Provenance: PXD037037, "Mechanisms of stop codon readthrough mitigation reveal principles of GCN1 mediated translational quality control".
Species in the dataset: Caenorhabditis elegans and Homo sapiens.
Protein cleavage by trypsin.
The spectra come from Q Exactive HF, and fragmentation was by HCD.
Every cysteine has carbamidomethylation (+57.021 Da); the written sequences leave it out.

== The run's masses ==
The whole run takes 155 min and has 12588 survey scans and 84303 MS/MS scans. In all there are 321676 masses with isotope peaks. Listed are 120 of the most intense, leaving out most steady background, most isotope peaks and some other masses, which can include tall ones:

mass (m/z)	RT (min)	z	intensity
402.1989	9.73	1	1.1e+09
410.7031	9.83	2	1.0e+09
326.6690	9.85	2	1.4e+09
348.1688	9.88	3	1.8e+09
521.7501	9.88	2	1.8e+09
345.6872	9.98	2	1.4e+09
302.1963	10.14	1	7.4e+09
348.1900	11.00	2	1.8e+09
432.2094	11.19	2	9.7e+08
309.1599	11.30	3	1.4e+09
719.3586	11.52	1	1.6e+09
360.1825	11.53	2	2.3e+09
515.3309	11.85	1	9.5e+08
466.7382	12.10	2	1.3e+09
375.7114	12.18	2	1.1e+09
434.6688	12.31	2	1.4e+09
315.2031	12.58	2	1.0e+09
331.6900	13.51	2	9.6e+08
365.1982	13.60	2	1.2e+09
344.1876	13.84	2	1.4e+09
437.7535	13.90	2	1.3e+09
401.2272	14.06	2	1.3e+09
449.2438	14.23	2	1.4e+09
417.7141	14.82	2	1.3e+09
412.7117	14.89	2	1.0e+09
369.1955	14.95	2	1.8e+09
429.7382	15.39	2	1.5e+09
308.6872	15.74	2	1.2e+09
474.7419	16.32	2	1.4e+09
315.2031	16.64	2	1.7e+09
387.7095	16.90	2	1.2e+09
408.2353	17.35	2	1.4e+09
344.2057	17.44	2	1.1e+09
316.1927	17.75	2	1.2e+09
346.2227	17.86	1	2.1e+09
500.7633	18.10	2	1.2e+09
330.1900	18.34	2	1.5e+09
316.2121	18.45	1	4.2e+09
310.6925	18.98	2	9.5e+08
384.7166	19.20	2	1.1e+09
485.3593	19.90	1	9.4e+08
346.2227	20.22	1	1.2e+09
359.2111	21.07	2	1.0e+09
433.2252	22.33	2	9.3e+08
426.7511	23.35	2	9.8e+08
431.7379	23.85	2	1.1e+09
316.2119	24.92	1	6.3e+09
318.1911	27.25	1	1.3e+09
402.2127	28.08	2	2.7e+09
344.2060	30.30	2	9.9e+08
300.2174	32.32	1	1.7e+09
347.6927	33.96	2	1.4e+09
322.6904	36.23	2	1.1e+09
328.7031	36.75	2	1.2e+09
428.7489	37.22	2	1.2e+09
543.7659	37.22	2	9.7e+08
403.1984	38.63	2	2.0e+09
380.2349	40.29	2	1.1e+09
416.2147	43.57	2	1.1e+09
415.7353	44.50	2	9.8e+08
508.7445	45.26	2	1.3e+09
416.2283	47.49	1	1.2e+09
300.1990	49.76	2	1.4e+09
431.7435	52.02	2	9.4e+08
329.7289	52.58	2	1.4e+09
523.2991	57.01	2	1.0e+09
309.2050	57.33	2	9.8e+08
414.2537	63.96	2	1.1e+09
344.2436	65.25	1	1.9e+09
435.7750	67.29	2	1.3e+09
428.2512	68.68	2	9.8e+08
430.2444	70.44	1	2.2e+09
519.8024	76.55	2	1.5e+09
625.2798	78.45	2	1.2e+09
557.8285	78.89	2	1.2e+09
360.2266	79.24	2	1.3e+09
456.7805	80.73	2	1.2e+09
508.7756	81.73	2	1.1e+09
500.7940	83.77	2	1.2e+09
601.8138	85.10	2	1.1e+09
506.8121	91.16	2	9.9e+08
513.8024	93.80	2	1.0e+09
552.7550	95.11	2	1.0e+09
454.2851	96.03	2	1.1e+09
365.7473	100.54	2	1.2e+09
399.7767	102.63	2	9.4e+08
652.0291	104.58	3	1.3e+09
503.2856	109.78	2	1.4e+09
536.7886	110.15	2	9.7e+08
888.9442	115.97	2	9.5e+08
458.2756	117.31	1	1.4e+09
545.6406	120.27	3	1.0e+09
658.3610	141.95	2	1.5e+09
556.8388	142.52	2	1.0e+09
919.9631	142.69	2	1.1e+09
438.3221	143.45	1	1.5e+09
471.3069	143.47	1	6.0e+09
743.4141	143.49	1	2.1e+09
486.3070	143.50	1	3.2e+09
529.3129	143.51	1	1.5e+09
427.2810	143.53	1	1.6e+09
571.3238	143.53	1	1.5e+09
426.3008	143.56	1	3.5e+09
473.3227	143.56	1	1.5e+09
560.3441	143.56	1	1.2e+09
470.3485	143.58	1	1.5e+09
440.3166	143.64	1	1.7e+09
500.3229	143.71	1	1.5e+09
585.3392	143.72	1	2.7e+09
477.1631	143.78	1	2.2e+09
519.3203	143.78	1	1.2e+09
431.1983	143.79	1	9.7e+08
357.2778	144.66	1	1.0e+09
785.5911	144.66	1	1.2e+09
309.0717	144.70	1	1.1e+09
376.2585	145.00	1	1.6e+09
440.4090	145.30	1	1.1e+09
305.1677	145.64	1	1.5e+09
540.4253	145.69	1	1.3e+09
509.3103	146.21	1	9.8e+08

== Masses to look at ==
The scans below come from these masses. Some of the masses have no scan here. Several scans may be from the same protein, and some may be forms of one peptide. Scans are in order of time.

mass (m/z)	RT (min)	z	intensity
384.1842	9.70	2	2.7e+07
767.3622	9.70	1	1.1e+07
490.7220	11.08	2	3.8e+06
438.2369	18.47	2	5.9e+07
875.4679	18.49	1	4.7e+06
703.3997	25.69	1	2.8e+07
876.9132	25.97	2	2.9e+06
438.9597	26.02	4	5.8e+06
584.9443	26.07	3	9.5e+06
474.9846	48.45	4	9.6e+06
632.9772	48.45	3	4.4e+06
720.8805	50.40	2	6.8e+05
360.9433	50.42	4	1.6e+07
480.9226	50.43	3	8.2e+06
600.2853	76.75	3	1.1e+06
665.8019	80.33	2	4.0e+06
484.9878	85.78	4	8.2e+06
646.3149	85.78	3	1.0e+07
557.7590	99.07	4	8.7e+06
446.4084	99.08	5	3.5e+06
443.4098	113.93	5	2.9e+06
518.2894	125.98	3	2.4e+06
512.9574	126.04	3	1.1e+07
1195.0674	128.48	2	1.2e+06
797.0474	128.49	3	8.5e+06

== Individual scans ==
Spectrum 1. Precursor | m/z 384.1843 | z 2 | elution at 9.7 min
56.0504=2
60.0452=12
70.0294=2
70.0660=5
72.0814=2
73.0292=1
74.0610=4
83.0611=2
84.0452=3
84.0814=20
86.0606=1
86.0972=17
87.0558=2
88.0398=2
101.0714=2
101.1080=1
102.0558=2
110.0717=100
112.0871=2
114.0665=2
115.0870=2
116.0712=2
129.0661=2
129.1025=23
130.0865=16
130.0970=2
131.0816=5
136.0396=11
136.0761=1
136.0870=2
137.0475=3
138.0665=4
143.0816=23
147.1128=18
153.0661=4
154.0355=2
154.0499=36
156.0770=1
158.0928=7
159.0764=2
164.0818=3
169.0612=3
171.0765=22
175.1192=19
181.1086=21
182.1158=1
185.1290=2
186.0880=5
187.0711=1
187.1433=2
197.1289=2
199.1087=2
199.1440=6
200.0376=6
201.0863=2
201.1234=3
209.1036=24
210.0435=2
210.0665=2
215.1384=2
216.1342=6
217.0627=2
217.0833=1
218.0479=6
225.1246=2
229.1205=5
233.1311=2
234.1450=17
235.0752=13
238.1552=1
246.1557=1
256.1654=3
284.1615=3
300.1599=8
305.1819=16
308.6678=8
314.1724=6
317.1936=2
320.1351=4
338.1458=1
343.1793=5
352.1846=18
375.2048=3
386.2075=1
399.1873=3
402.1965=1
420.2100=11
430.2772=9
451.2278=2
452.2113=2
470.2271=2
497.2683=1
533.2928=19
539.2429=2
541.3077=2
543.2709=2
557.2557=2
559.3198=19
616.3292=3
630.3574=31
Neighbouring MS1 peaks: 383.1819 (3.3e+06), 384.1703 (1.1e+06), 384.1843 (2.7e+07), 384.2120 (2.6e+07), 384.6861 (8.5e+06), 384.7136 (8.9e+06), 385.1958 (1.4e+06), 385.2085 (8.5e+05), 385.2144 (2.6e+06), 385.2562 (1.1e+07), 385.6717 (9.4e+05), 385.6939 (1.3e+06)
Fragment ions:
* 147.11 = y1 +K
* 234.15 = y2 +S
* 305.18 = y3 +A
* 420.21 = y4 +D
* 533.29 = y5 +L
* 235.08 = b2 +SM[Oxidation]
* 129.10 = y1-H2O
* 130.09 = y1-NH3
* 216.13 = y2-H2O
* 402.20 = y4-H2O
* 616.33 = y6-CH4SO
* 171.08 = b2-CH4SO
* 217.06 = b2-H2O
* 284.16 = b3-CH4SO
* 399.19 = b4-CH4SO
* 470.23 = b5-CH4SO
* 557.26 = b6-CH4SO
* 60.05 = a1
* 352.18 = precursor-CH4SO++
* 84.08 = Imm-K-NH3
* 86.10 = Imm-L/I
* 88.04 = Imm-D
* 101.11 = Imm-K
Sequence: SM[Oxidation]LDASK
Confidence in the match: 0.99
From: carnitine O-palmitoyltransferase (cpt-1, Q9U2F2)
Further peaks fit a co-eluting peptide: HAELAAR (2+), giving y1 175.12, b2 209.10, y2 246.16, y3 317.19, b3 338.15, y4 430.28, b4 451.23, y5 559.32, y6 630.36

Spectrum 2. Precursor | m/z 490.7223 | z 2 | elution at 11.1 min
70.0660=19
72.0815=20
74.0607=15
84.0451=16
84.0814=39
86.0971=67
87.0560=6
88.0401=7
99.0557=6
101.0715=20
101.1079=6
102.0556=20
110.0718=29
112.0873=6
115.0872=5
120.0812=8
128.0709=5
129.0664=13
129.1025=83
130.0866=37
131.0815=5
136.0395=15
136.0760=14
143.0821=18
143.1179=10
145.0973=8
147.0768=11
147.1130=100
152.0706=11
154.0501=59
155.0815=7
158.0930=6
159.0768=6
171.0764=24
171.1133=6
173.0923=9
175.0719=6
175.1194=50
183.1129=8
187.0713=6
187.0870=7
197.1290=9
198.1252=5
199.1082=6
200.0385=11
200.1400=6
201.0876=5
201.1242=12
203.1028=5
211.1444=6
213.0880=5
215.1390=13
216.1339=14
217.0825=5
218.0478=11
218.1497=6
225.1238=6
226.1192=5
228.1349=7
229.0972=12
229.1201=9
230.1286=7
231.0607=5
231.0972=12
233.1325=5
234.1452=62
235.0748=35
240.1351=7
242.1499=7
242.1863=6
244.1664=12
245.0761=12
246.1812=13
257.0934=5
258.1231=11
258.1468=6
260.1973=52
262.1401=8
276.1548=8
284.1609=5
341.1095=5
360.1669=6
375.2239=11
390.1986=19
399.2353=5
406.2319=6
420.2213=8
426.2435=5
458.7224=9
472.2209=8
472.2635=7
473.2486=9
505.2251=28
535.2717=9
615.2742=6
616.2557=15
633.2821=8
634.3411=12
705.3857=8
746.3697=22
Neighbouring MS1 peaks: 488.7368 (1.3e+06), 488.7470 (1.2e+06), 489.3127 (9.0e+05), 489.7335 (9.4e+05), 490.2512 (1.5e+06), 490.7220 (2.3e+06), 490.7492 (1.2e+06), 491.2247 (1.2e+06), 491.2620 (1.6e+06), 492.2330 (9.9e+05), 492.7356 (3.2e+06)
Fragment ions:
* 147.11 = y1 +K
* 276.15 = y2 +E
* 390.20 = y4 +GG
* 505.23 = y5 +N[Deamidated]
* 633.28 = y6 +Q
* 746.37 = y7 +L
* 235.07 = b2 +SM[Oxidation]
* 129.10 = y1-H2O
* 130.09 = y1-NH3
* 258.15 = y2-H2O
* 187.09 = y4-NH3++
* 615.27 = y6-H2O
* 616.26 = y6-NH3
* 171.08 = b2-CH4SO
* 284.16 = b3-CH4SO
* 458.72 = precursor-CH4SO++
* 84.05 = Imm-E-H2O
* 84.08 = Imm-K-NH3
* 86.10 = Imm-L/I
* 101.07 = Imm-Q
* 101.11 = Imm-K
* 102.06 = Imm-E
Sequence: SM[Oxidation]LQN[Deamidated]GGEK
Confidence in the match: 0.99
From: EF-hand domain-containing protein (mlc-7, Q69Z12)

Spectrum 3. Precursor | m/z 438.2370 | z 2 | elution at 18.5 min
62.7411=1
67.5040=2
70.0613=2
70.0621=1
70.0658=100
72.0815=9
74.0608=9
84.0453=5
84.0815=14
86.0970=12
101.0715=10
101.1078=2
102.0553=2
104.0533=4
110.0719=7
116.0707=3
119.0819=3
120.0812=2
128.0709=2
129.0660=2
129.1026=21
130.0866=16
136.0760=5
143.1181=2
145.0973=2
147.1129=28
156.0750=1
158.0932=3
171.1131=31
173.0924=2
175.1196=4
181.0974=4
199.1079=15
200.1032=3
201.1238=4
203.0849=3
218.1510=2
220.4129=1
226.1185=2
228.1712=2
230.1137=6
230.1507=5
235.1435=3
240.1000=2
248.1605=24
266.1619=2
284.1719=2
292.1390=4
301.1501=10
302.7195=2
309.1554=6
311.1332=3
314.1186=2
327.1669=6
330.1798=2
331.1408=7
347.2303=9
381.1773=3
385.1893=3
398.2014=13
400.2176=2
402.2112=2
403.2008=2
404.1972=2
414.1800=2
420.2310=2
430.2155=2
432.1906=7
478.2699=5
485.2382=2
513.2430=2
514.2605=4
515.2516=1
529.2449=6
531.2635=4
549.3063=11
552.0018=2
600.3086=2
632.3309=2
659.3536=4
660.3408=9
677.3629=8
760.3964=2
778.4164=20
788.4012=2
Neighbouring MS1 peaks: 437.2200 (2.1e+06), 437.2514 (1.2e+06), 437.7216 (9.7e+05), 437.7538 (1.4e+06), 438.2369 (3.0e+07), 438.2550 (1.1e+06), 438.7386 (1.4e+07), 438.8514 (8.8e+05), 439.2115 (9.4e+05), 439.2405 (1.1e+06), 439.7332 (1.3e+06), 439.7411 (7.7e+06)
Fragment ions:
* 147.11 = y1 +K
* 248.16 = y2 +T
* 347.23 = y3 +V
* 478.27 = y4 +M
* 549.31 = y5 +A
* 677.36 = y6 +Q
* 778.42 = y7 +T
* 199.11 = b2 +PT
* 327.17 = b3 +Q
* 398.20 = b4 +A
* 529.24 = b5 +M
* 129.10 = y1-H2O
* 130.09 = y1-NH3
* 230.15 = y2-H2O
* 659.35 = y6-H2O
* 660.34 = y6-NH3
* 330.18 = y6-H2O++
* 760.40 = y7-H2O
* 181.10 = b2-H2O
* 309.16 = b3-H2O
* 381.18 = b4-NH3
* 171.11 = a2
* 200.10 = int. QA
* 201.12 = int. VT
* 203.08 = int. AM
* 230.11 = int. TQ
* 301.15 = int. TQA
* 331.14 = int. QAM
* 403.20 = int. AMVT
* 430.22 = int. QAMV
* 432.19 = int. TQAM
* 70.07 = Imm-P
* 72.08 = Imm-V
* 74.06 = Imm-T
* 84.05 = Imm-Q-NH3
* 84.08 = Imm-K-NH3
* 101.07 = Imm-Q
* 101.11 = Imm-K
* 104.05 = Imm-M
Sequence: PTQAMVTK
Confidence in the match: 0.99
From: Myosin, essential light chain (mlc-3, P53014)

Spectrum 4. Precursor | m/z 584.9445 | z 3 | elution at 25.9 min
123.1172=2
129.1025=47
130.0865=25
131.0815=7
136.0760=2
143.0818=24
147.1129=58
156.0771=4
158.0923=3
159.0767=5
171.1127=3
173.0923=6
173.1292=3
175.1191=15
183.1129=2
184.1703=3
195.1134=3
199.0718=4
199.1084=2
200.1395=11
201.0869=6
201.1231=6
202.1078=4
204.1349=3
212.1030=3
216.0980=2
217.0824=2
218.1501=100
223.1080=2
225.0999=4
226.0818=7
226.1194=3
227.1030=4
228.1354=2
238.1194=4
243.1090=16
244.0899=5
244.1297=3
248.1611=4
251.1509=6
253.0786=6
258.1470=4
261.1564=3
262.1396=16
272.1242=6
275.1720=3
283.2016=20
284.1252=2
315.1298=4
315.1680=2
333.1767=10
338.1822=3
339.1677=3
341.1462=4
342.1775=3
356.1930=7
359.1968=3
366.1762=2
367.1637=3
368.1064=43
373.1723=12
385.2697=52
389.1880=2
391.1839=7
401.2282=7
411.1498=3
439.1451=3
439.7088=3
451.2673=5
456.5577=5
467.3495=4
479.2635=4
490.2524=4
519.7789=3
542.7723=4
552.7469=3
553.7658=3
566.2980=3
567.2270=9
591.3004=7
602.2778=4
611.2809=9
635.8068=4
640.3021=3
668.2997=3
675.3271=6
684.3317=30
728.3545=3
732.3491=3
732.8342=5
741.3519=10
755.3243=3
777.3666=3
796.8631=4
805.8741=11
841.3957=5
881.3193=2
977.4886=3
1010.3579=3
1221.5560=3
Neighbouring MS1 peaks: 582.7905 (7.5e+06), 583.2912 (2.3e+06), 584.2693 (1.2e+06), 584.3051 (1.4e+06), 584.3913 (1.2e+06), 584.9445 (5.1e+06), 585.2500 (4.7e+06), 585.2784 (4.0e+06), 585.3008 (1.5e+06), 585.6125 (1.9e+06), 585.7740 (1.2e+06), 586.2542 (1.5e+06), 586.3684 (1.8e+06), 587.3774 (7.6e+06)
Fragment ions:
* 147.11 = y1 +K
* 262.14 = y2 +D
* 391.18 = y3 +E
* 490.25 = y4 +V
* 591.30 = y5 +T
* 728.35 = y6 +H
* 542.77 = y9++ +REA
* 635.81 = y11++ +AD
* 684.33 = y12++ +P
* 741.35 = y13++ +N
* 805.87 = y14++ +E
* 841.40 = y15++ +A
* 143.08 = b2 +AA
* 272.12 = b3 +E
* 129.10 = y1-H2O
* 130.09 = y1-NH3
* 373.17 = y3-H2O
* 675.33 = y12-H2O++
* 732.35 = y13-H2O++
* 732.83 = y13-NH3++
* 796.86 = y14-H2O++
* 244.13 = a3
* 284.13 = int. PAD
* 315.13 = int. AEN
* 338.18 = int. HTV
* 341.15 = int. ENP
* 640.30 = int. PADREA
Sequence: AAENPADREAHTVEDK
Confidence in the match: 0.99
From: Saposin B-type domain-containing protein (spp-14, Q2XN18)

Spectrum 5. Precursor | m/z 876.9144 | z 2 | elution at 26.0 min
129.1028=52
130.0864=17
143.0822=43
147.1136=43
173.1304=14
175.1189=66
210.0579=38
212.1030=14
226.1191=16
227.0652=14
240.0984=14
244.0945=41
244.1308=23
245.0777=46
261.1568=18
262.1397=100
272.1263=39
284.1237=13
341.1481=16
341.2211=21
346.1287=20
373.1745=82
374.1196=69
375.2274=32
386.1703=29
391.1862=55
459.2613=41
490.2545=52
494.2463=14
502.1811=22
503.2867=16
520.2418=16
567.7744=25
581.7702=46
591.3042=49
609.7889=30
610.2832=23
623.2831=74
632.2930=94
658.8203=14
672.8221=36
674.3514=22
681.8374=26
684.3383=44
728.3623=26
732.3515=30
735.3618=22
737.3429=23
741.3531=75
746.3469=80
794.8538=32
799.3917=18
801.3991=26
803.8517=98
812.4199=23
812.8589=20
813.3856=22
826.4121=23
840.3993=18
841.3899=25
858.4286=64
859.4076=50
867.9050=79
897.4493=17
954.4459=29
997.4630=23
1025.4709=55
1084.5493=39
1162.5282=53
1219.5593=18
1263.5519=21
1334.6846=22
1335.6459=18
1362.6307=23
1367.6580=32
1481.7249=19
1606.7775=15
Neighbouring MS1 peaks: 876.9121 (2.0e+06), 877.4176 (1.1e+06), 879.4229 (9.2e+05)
The same neutral mass as scan 4, in a different charge state and at about the same time. Recurring here: scan 4's y2, y3, y4, y5, y6, y12++, y13++ and y15++.
Fragment ions:
* 147.11 = y1 +K
* 262.14 = y2 +D
* 391.19 = y3 +E
* 490.25 = y4 +V
* 591.30 = y5 +T
* 728.36 = y6 +H
* 799.39 = y7 +A
* 1084.55 = y9 +RE
* 1367.66 = y12 +PAD
* 684.34 = y12++
* 1481.72 = y13 +N
* 741.35 = y13++
* 841.39 = y15++ +AE
* 143.08 = b2 +AA
* 272.13 = b3 +E
* 386.17 = b4 +N
* 954.45 = b9
* 1025.47 = b10 +A
* 1162.53 = b11 +H
* 581.77 = b11++
* 1263.55 = b12 +T
* 632.29 = b12++
* 1362.63 = b13 +V
* 681.84 = b13++
* 746.35 = b14++ +E
* 803.85 = b15++ +D
* 129.10 = y1-H2O
* 130.09 = y1-NH3
* 373.17 = y3-H2O
* 732.35 = y13-H2O++
* 623.28 = b12-H2O++
* 672.82 = b13-H2O++
* 737.34 = b14-H2O++
* 794.85 = b15-H2O++
* 244.13 = a3
* 867.91 = precursor-H2O++
* 212.10 = int. NP
* 227.07 = int. ED-H2O
* 244.09 = int. EN
* 245.08 = int. ED
* 284.12 = int. PAD
* 341.15 = int. ENP
* 494.25 = int. REAH
Sequence: AAENPADREAHTVEDK
Confidence in the match: 0.99
From: Saposin B-type domain-containing protein (spp-14, Q2XN18)

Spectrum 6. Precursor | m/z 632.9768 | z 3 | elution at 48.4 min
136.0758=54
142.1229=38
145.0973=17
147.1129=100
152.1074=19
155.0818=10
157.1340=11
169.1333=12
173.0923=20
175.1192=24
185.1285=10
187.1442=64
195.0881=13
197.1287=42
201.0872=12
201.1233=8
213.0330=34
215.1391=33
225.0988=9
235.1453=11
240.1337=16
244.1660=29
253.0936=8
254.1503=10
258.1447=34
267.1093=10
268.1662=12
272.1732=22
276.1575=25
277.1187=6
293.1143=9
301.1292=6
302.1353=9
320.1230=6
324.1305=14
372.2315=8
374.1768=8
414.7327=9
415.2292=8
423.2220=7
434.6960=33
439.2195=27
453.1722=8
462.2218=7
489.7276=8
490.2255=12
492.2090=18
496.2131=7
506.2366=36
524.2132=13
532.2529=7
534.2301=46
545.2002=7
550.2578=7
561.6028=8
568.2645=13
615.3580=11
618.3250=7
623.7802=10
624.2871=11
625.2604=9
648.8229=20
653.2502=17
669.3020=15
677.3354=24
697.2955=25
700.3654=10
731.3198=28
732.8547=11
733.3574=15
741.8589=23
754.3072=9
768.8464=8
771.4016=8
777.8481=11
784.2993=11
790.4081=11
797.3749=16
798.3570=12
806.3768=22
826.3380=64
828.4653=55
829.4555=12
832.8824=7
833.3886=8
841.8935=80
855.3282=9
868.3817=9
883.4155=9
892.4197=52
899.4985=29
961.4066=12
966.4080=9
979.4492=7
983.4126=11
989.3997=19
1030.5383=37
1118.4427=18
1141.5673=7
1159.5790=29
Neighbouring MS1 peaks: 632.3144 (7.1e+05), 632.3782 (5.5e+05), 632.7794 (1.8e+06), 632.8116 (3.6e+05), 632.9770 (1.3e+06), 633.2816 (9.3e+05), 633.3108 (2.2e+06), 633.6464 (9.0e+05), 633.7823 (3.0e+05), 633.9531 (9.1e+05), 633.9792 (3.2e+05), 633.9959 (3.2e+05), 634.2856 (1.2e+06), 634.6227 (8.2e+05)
Fragment ions:
* 147.11 = y1 +K
* 276.16 = y2 +E
* 462.22 = y4 +EG
* 618.33 = y5 +R
* 828.47 = y7 +PL
* 414.73 = y7++
* 899.50 = y8 +A
* 1030.54 = y9 +M
* 1159.58 = y10 +E
* 648.82 = y11++ +H
* 677.34 = y12++ +G
* 741.86 = y13++ +E
* 806.38 = y14++ +E
* 841.89 = y15++ +A
* 561.60 = y15+++
* 892.42 = y16++ +T
* 215.14 = b2 +LT
* 258.14 = y2-H2O
* 1141.57 = y10-H2O
* 732.85 = y13-H2O++
* 797.37 = y14-H2O++
* 832.88 = y15-H2O++
* 833.39 = y15-NH3++
* 883.42 = y16-H2O++
* 197.13 = b2-H2O
* 268.17 = b3-H2O
* 187.14 = a2
* 145.10 = int. TA-CO
* 155.08 = int. TA-H2O
* 173.09 = int. TA
* 195.09 = int. GH
* 201.09 = int. AE
* 267.11 = int. HE
* 302.14 = int. TAE
* 324.13 = int. EGH
* 453.17 = int. EEGH
* 733.36 = y13-H2O++ M+1
Sequence: LTAEEGHEMAPLREGEK
Confidence in the match: 0.99
From: Uncharacterized transporter slc-17.2 (C38C10.2, Q03567)

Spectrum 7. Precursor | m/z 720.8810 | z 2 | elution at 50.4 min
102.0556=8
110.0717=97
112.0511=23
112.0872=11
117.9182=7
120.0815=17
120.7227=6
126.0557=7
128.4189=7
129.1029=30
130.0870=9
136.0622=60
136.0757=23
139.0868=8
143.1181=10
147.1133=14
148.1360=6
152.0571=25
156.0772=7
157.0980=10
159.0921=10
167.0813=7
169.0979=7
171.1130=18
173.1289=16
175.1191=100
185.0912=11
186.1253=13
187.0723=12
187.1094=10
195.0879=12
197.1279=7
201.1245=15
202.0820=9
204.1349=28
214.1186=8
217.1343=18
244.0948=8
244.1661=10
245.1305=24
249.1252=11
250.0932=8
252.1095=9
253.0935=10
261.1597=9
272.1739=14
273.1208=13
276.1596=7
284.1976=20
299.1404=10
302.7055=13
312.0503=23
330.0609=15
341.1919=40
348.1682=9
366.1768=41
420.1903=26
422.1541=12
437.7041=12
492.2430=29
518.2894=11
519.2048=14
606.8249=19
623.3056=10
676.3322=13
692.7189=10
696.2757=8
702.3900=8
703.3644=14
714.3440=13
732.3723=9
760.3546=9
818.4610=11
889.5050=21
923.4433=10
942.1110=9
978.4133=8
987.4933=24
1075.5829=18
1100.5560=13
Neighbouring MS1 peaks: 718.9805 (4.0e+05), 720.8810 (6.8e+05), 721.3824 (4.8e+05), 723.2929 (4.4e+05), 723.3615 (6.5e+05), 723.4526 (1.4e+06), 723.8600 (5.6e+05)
Fragment ions:
* 147.11 = y1 +K
* 204.13 = y2 +G
* 341.19 = y3 +H
* 818.46 = y7
* 889.51 = y8 +A
* 1075.58 = y9 +W
* 606.82 = y10++ +H
* 366.18 = b3 +LDH
* 623.31 = b5 +WA
* 760.35 = b6 +H
* 437.70 = b7++ +N
* 987.49 = b8 +L
* 1100.56 = b9 +L
* 129.10 = y1-H2O
* 130.09 = y1-NH3
* 186.13 = y2-H2O
* 187.11 = y2-NH3
* 348.17 = b3-H2O
* 201.12 = a2
* 110.07 = Imm-H
* 159.09 = Imm-W
Sequence: LDHWAHNLLHGK
Confidence in the match: 0.99
From: carnitine O-palmitoyltransferase (cpt-1, Q9U2F2)

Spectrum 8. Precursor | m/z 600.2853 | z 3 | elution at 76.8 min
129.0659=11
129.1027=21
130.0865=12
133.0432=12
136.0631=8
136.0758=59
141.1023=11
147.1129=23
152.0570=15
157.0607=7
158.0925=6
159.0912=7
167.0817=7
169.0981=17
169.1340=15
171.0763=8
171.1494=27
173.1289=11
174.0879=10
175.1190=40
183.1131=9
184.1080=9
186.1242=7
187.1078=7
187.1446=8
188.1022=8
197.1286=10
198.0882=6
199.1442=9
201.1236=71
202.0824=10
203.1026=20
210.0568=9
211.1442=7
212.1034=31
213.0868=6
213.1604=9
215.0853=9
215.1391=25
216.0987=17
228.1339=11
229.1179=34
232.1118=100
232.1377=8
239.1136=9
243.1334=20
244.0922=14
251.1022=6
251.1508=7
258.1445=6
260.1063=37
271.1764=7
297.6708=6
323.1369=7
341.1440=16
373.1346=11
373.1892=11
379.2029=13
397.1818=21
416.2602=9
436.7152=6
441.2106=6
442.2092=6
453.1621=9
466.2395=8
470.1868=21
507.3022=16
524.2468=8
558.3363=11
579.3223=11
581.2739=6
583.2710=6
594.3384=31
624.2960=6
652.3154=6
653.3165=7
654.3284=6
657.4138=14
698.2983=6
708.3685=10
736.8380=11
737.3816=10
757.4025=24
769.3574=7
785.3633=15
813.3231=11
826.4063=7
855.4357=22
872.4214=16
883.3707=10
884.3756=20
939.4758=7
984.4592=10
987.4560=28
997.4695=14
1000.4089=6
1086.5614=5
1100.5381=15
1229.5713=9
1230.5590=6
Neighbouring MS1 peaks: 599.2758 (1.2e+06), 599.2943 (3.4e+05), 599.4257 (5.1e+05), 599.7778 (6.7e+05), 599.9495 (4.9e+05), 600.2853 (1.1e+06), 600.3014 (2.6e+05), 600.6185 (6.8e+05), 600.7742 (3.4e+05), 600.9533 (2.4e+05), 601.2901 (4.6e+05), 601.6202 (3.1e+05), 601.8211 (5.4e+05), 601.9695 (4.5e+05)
Fragment ions:
* 147.11 = y1 +K
* 507.30 = y4 +GFR
* 594.34 = y5 +S
* 297.67 = y5++
* 757.40 = y6 +Y
* 379.20 = y6++
* 872.42 = y7 +D
* 436.72 = y7++
* 987.46 = y8 +D
* 1100.54 = y9 +I
* 1229.57 = y10 +E
* 736.84 = y12++ +NE
* 785.36 = y13++ +P
* 229.12 = b2 +VE
* 698.30 = b6
* 129.10 = y1-H2O
* 130.09 = y1-NH3
* 201.12 = a2
* 323.14 = int. EPN-H2O
* 341.14 = int. EPN
* 373.13 = int. NEE
* 470.19 = int. EPNE
* 583.27 = int. PNEEI
* 136.08 = Imm-Y
Sequence: VEPNEEIDDYSGFRK isolated at M+1
Confidence in the match: 0.99
From: Serpentine Receptor, class R (srr-4, O44618)

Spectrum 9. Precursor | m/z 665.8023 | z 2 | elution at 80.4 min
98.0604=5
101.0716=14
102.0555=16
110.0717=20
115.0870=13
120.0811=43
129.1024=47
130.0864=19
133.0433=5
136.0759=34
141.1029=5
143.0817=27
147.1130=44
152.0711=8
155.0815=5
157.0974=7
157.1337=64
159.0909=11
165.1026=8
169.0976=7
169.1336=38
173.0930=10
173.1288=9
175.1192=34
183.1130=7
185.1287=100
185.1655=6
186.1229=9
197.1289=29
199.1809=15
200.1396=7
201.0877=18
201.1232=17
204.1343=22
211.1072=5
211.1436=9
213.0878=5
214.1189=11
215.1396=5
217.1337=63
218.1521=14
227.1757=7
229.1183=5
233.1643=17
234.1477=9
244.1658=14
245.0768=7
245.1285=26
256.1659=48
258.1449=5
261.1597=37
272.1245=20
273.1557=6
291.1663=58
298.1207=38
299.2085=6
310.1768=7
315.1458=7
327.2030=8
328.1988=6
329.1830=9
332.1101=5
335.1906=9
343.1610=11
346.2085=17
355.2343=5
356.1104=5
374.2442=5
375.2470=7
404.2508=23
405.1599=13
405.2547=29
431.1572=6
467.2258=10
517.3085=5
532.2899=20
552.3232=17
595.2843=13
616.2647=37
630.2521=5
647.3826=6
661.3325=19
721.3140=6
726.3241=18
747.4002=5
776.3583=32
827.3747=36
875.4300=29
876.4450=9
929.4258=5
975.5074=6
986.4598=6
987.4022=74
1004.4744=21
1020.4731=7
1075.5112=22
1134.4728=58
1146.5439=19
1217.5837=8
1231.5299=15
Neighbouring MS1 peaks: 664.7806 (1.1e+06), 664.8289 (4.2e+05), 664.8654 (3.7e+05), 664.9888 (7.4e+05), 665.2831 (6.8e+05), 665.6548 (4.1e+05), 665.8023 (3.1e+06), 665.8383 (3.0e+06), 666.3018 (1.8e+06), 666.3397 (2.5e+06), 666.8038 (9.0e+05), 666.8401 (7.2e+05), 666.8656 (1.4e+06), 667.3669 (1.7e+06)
Fragment ions:
* 175.12 = y1 +R
* 467.23 = y3 +YE
* 595.28 = y4 +Q
* 726.32 = y5 +M
* 827.37 = y6 +T
* 987.40 = y7 +C
* 1134.47 = y8 +F
* 1231.53 = y9 +P
* 616.26 = y9++
* 197.13 = b2 +VP
* 169.13 = a2
* 405.16 = int. PFC
* 101.07 = Imm-Q
* 102.06 = Imm-E
* 120.08 = Imm-F
* 133.04 = Imm-C(cam)
* 136.08 = Imm-Y
Sequence: VPFCTMQYER
Confidence in the match: 0.99
From: carnitine O-palmitoyltransferase (cpt-1, Q9U2F2)
Further peaks fit a co-eluting peptide: LAAAEVDEWQAK (2+), giving y1 147.11, b2 185.13, y2 218.15, b3 256.17, b4 327.20, y3 346.21, y4 532.29, y5 661.33, y6 776.36, y7 875.43, y8 1004.47, y9 1075.51, y10 1146.54, y11 1217.58

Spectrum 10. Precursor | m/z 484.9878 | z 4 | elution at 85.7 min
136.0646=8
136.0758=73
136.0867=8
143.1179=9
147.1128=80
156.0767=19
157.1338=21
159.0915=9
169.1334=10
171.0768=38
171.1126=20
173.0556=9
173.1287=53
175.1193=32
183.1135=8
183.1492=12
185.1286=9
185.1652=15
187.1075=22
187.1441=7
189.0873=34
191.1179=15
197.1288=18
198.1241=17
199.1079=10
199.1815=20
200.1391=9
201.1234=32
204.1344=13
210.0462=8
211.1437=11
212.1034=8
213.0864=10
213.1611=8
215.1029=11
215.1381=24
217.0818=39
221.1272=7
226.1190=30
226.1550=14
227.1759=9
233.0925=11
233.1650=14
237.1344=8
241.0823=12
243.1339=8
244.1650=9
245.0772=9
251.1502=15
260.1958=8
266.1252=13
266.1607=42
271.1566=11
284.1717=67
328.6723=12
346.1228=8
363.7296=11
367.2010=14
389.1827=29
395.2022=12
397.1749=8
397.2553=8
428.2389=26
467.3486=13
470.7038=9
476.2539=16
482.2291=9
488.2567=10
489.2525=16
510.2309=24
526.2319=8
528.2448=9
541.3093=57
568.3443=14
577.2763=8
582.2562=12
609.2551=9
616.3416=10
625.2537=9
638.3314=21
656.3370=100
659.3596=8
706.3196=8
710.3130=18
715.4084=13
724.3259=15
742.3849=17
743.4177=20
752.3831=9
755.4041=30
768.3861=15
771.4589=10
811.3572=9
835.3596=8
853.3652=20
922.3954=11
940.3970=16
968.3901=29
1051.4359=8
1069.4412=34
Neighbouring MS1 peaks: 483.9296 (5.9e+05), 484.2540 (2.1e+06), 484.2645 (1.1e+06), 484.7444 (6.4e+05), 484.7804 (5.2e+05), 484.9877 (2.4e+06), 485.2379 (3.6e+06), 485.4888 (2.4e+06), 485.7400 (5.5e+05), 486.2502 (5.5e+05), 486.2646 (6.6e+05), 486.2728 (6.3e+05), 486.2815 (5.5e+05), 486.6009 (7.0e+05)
Fragment ions:
* 147.11 = y1 +K
* 284.17 = y2 +H
* 397.26 = y3 +I
* 541.31 = y5 +GS
* 271.16 = y5++
* 656.34 = y6 +D
* 328.67 = y6++
* 755.40 = y7 +V
* 217.08 = b2 +TD
* 346.12 = b3 +E
* 582.26 = b5 +VH
* 710.31 = b6 +Q
* 811.36 = b7 +T
* 940.40 = b8 +E
* 470.70 = b8++
* 1069.44 = b9 +E
* 266.16 = y2-H2O
* 638.33 = y6-H2O
* 397.17 = b7-H2O++
* 922.40 = b8-H2O
* 1051.44 = b9-H2O
* 189.09 = a2
* 395.20 = int. GSIH
Sequence: TDEVHQTEELVDGSIHK
Confidence in the match: 0.99
From: Serpentine Receptor, class R (srr-4, O44618)

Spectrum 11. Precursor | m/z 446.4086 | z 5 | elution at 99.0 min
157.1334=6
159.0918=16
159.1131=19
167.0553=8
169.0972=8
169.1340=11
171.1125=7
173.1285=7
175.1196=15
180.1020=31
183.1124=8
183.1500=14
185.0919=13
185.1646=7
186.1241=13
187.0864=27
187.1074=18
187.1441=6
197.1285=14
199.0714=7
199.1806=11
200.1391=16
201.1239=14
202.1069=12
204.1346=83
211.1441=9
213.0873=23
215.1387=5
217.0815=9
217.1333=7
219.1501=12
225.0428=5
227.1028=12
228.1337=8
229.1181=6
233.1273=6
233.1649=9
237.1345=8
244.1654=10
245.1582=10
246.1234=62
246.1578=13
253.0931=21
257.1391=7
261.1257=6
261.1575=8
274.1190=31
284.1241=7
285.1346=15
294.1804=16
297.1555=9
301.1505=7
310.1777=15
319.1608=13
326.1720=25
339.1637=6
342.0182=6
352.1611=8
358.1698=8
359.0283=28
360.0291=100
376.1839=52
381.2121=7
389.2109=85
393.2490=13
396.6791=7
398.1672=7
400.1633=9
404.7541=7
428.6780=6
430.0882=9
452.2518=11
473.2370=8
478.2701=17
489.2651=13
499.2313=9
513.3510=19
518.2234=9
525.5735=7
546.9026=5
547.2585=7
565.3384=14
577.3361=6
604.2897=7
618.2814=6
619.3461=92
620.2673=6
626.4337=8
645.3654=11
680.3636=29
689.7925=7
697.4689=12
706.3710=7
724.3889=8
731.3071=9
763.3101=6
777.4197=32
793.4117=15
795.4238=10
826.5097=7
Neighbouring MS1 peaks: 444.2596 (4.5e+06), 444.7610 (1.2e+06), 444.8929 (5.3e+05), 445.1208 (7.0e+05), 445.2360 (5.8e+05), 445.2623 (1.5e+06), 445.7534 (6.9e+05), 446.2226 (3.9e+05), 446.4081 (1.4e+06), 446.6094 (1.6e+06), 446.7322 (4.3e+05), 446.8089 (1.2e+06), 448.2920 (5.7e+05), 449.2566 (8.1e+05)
Fragment ions:
* 204.13 = y2 +GK
* 319.16 = y3 +D
* 376.18 = y4 +G
* 489.27 = y5 +L
* 261.13 = b2 +LM[Oxidation]
* 428.68 = b7++
* 620.27 = b10++ +VFH
* 546.90 = b13+++ +FHD
* 618.28 = b15+++ +TL
* 186.12 = y2-H2O
* 187.11 = y2-NH3
* 301.15 = y3-H2O
* 358.17 = y4-H2O
* 197.13 = b2-CH4SO
* 233.13 = a2
Sequence: LM[Oxidation]DEVHDVFHFHDTLGDGK
Confidence in the match: 0.90
From: EF-hand domain-containing protein (mlc-7, Q69Z12)

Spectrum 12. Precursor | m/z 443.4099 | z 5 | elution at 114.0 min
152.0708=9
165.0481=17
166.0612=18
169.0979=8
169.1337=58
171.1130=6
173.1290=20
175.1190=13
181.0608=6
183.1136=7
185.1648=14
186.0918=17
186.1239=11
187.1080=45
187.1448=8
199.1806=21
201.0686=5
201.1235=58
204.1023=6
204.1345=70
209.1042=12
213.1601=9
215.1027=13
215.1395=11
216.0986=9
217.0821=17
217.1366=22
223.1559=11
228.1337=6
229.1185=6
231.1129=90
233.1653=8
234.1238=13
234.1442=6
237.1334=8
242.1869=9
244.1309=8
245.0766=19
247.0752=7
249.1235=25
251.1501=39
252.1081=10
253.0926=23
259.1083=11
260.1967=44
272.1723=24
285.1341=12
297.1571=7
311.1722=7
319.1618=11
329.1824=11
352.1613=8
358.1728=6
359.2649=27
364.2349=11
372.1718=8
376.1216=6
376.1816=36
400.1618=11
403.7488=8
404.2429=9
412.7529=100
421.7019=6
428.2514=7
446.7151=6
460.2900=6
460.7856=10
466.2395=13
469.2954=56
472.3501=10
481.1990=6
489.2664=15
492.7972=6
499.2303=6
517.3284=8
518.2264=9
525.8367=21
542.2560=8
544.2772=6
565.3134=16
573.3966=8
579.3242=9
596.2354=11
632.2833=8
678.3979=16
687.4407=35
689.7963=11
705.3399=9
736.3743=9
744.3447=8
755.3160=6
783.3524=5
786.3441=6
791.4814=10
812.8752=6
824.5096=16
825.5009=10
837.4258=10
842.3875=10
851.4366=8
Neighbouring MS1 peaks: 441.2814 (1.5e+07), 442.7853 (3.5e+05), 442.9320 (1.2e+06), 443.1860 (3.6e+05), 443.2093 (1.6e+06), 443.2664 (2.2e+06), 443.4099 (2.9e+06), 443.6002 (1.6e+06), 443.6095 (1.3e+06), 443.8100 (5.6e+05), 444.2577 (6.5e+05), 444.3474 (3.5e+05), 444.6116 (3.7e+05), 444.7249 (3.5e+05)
Fragment ions:
* 204.13 = y2 +GK
* 319.16 = y3 +D
* 376.18 = y4 +G
* 489.27 = y5 +L
* 705.34 = y7 +DT
* 842.39 = y8 +H
* 421.70 = y8++
* 744.34 = y13++
* 812.88 = y14++ +H
* 542.26 = y14+++
* 186.12 = y2-H2O
* 187.11 = y2-NH3
* 358.17 = y4-H2O
* 217.14 = a2
Sequence: LMDEVHDVFHFHDTLGDGK isolated at M+1
Confidence in the match: 0.90
From: EF-hand domain-containing protein (mlc-7, Q69Z12)

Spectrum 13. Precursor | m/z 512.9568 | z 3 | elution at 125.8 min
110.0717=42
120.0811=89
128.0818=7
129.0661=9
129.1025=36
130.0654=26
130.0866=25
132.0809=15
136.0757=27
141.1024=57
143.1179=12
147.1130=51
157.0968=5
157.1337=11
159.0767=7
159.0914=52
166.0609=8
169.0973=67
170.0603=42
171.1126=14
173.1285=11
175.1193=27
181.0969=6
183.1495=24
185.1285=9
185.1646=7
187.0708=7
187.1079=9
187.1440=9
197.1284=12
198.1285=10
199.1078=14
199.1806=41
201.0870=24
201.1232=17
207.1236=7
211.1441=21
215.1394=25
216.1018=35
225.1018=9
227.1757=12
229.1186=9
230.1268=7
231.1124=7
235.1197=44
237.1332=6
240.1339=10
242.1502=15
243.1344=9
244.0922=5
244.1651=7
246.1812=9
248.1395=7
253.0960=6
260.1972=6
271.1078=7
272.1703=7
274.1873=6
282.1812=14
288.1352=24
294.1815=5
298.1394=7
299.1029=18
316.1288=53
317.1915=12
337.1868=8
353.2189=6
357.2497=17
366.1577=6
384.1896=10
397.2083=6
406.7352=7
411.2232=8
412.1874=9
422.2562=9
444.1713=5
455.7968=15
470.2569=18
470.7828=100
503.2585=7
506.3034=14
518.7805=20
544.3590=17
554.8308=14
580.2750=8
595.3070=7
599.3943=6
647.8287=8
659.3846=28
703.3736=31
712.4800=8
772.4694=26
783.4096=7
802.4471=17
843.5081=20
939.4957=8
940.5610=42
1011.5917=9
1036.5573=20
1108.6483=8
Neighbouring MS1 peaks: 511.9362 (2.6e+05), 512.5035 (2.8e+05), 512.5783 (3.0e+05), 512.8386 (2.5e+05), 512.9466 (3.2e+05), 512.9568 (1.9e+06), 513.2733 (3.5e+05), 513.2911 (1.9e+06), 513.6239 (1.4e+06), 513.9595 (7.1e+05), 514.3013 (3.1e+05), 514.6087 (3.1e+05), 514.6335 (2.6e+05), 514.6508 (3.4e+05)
Fragment ions:
* 147.11 = y1 +K
* 544.36 = y4 +QIR
* 659.38 = y5 +D
* 772.47 = y6 +L
* 843.51 = y7 +A
* 422.26 = y7++
* 940.56 = y8 +P
* 470.78 = y8++
* 1011.59 = y9 +A
* 506.30 = y9++
* 1108.65 = y10 +P
* 554.83 = y10++
* 316.13 = b2 +WE
* 129.10 = y1-H2O
* 130.09 = y1-NH3
* 288.14 = a2
* 240.13 = int. APA
* 282.18 = int. IPA
* 337.19 = int. PAPA
* 353.22 = int. APAL
* 397.21 = int. PALD
* 411.22 = int. EIPA
* 159.09 = Imm-W
Sequence: WEIPAPALDQIRK
Confidence in the match: 0.99
From: carnitine O-palmitoyltransferase (cpt-1, Q9U2F2)
Further peaks fit a co-eluting peptide: LLQFPHVSIADAAR (3+), giving y1 175.12, b2 227.18, y3 317.19, y5 503.26, y7 703.37, y8 802.45, y9 939.50, y10 1036.56

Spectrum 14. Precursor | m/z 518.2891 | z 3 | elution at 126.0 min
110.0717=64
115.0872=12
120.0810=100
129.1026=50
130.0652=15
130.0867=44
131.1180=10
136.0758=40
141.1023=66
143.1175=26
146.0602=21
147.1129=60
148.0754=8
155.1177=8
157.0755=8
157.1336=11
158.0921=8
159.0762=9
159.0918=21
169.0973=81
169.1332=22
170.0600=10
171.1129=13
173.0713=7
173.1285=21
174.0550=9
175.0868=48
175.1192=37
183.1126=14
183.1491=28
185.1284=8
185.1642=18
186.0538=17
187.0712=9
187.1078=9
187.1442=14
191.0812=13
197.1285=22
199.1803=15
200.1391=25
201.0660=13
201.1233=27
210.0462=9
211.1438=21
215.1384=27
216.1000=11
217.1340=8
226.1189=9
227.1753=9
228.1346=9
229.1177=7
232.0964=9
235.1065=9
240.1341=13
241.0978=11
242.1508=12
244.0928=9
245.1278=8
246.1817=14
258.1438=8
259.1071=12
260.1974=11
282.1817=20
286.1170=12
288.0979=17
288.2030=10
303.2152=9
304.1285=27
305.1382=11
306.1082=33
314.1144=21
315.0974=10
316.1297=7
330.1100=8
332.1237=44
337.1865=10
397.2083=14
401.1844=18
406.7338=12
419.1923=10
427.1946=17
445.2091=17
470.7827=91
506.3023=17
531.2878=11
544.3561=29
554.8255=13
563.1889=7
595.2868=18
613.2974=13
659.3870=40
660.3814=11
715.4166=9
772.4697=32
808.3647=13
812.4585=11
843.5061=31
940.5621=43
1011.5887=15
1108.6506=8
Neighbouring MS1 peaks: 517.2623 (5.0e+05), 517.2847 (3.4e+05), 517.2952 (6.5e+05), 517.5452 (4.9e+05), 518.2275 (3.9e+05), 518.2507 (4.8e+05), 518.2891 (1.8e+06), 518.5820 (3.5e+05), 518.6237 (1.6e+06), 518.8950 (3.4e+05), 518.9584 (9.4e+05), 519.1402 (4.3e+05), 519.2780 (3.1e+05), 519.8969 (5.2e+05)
Against scan 13, this peptide measures about 16.00 Da heavier. The peaks in common include that scan's y6, y7, y8, y8++, y9, y9++, y10 and y10++. Shifted by that mass: that scan's b2 to 332.12.
Fragment ions:
* 147.11 = y1 +K
* 303.22 = y2 +R
* 544.36 = y4 +QI
* 659.39 = y5 +D
* 772.47 = y6 +L
* 843.51 = y7 +A
* 940.56 = y8 +P
* 470.78 = y8++
* 1011.59 = y9 +A
* 506.30 = y9++
* 1108.65 = y10 +P
* 554.83 = y10++
* 332.12 = b2 +W[Oxidation]E
* 445.21 = b3 +I
* 613.30 = b5 +PA
* 129.10 = y1-H2O
* 130.09 = y1-NH3
* 200.14 = y3-NH3++
* 314.11 = b2-H2O
* 427.19 = b3-H2O
* 595.29 = b5-H2O
* 175.09 = a1
* 304.13 = a2
* 240.13 = int. APA
* 282.18 = int. IPA
* 337.19 = int. PAPA
* 397.21 = int. PALD
* 159.09 = Imm-W
Sequence: W[Oxidation]EIPAPALDQIRK
Confidence in the match: 0.70
Lower-ranked matches: other (confidence 0.30)
From: carnitine O-palmitoyltransferase (cpt-1, Q9U2F2), if the peptide is right

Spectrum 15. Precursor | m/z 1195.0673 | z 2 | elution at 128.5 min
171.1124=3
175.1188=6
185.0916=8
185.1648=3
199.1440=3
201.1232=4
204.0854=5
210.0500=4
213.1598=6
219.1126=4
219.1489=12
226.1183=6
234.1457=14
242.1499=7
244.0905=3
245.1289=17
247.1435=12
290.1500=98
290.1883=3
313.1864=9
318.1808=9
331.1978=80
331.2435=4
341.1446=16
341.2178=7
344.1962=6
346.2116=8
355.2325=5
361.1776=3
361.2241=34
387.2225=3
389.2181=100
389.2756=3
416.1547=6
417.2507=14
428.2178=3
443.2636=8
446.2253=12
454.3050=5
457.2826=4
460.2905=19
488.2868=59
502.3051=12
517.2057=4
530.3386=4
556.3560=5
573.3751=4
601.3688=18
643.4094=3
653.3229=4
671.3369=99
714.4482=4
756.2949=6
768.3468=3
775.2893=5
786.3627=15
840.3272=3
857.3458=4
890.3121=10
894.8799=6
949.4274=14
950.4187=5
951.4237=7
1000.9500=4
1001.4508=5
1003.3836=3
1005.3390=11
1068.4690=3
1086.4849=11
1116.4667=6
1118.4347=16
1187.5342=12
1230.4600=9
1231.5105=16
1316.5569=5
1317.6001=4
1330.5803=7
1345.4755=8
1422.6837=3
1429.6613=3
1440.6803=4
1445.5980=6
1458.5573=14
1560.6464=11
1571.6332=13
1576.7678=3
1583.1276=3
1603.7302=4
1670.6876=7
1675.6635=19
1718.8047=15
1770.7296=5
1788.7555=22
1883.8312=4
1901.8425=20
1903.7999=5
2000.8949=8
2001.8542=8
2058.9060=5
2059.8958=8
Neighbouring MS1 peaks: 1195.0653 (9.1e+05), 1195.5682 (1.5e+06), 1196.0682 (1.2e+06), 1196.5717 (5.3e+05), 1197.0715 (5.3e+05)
Fragment ions:
* 234.15 = y2 +SK
* 331.20 = y3 +P
* 446.23 = y4 +D
* 671.34 = y6 +PQ
* 786.36 = y7 +D
* 949.43 = y8 +Y
* 1086.48 = y9 +H
* 1187.53 = y10 +T
* 1560.65 = y13 +DEE
* 1675.66 = y14 +D
* 1788.76 = y15 +L
* 894.88 = y15++
* 1901.84 = y16 +I
* 951.42 = y16++
* 2000.89 = y17 +V
* 1000.95 = y17++
* 290.15 = b3 +AAF
* 389.22 = b4 +V
* 488.29 = b5 +V
* 601.37 = b6 +I
* 714.45 = b7 +L
* 1718.80 = b15
* 313.19 = y3-H2O
* 428.22 = y4-H2O
* 653.32 = y6-H2O
* 768.35 = y7-H2O
* 1068.47 = y9-H2O
* 1770.73 = y15-H2O
* 1883.83 = y16-H2O
* 1422.68 = b13-H2O
* 361.22 = a4
* 460.29 = a5
* 573.38 = a6
* 185.09 = int. PS
* 185.16 = int. VI-CO
* 199.14 = int. VV
* 213.16 = int. VI
* 219.11 = int. AF
* 219.15 = int. FV-CO
* 226.12 = int. PQ
* 244.09 = int. QD
* 247.14 = int. FV
* 318.18 = int. AFV
* 341.14 = int. DPQ
* 346.21 = int. FVV
* 416.15 = int. HYD
* 417.25 = int. AFVV
* 517.21 = int. THYD
* 1001.45 = y17++ M+1
Sequence: AAFVVILDDEETHYDPQDPSK
Confidence in the match: 0.99
From: carnitine O-palmitoyltransferase (cpt-1, Q9U2F2)

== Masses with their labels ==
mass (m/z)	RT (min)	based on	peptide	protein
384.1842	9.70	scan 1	SM[Oxidation]LDASK	cpt-1
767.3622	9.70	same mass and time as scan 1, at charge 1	SM[Oxidation]LDASK	cpt-1
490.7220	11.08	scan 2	SM[Oxidation]LQN[Deamidated]GGEK	mlc-7
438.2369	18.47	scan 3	PTQAMVTK	mlc-3
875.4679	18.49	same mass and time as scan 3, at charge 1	PTQAMVTK	mlc-3
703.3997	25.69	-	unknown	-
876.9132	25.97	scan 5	AAENPADREAHTVEDK	spp-14
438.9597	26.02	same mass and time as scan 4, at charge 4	AAENPADREAHTVEDK	spp-14
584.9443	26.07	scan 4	AAENPADREAHTVEDK	spp-14
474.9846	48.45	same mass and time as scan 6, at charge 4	LTAEEGHEMAPLREGEK	C38C10.2
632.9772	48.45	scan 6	LTAEEGHEMAPLREGEK	C38C10.2
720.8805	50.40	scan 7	LDHWAHNLLHGK	cpt-1
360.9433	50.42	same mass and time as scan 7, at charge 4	LDHWAHNLLHGK	cpt-1
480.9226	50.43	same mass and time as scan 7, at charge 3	LDHWAHNLLHGK	cpt-1
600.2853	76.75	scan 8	VEPNEEIDDYSGFRK isolated at M+1	srr-4
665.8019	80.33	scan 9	VPFCTMQYER	cpt-1
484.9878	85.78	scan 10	TDEVHQTEELVDGSIHK	srr-4
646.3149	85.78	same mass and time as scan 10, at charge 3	TDEVHQTEELVDGSIHK	srr-4
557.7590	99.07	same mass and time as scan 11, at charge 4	LM[Oxidation]DEVHDVFHFHDTLGDGK	mlc-7
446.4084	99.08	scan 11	LM[Oxidation]DEVHDVFHFHDTLGDGK	mlc-7
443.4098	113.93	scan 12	LMDEVHDVFHFHDTLGDGK isolated at M+1	mlc-7
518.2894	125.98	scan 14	W[Oxidation]EIPAPALDQIRK (uncertain)	cpt-1, if the peptide is right
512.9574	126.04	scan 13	WEIPAPALDQIRK	cpt-1
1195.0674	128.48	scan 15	AAFVVILDDEETHYDPQDPSK	cpt-1
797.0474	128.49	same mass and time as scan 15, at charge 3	AAFVVILDDEETHYDPQDPSK	cpt-1

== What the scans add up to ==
- Scans 1, 7, 9, 13 and 15: 5 peptides of carnitine O-palmitoyltransferase (cpt-1, Q9U2F2). These scans cover residues 303-312, 416-448, 520-532 and 618-624 of its 779 residues. Scan 14 may belong here too.
- Scans 2, 11 and 12: 2 peptides of EF-hand domain-containing protein (mlc-7, Q69Z12). These scans cover residues 6-24 and 106-114 of its 153 residues.
- Scans 8 and 10: 2 peptides of Serpentine Receptor, class R (srr-4, O44618). These scans cover residues 3-19 and 133-147 of its 403 residues.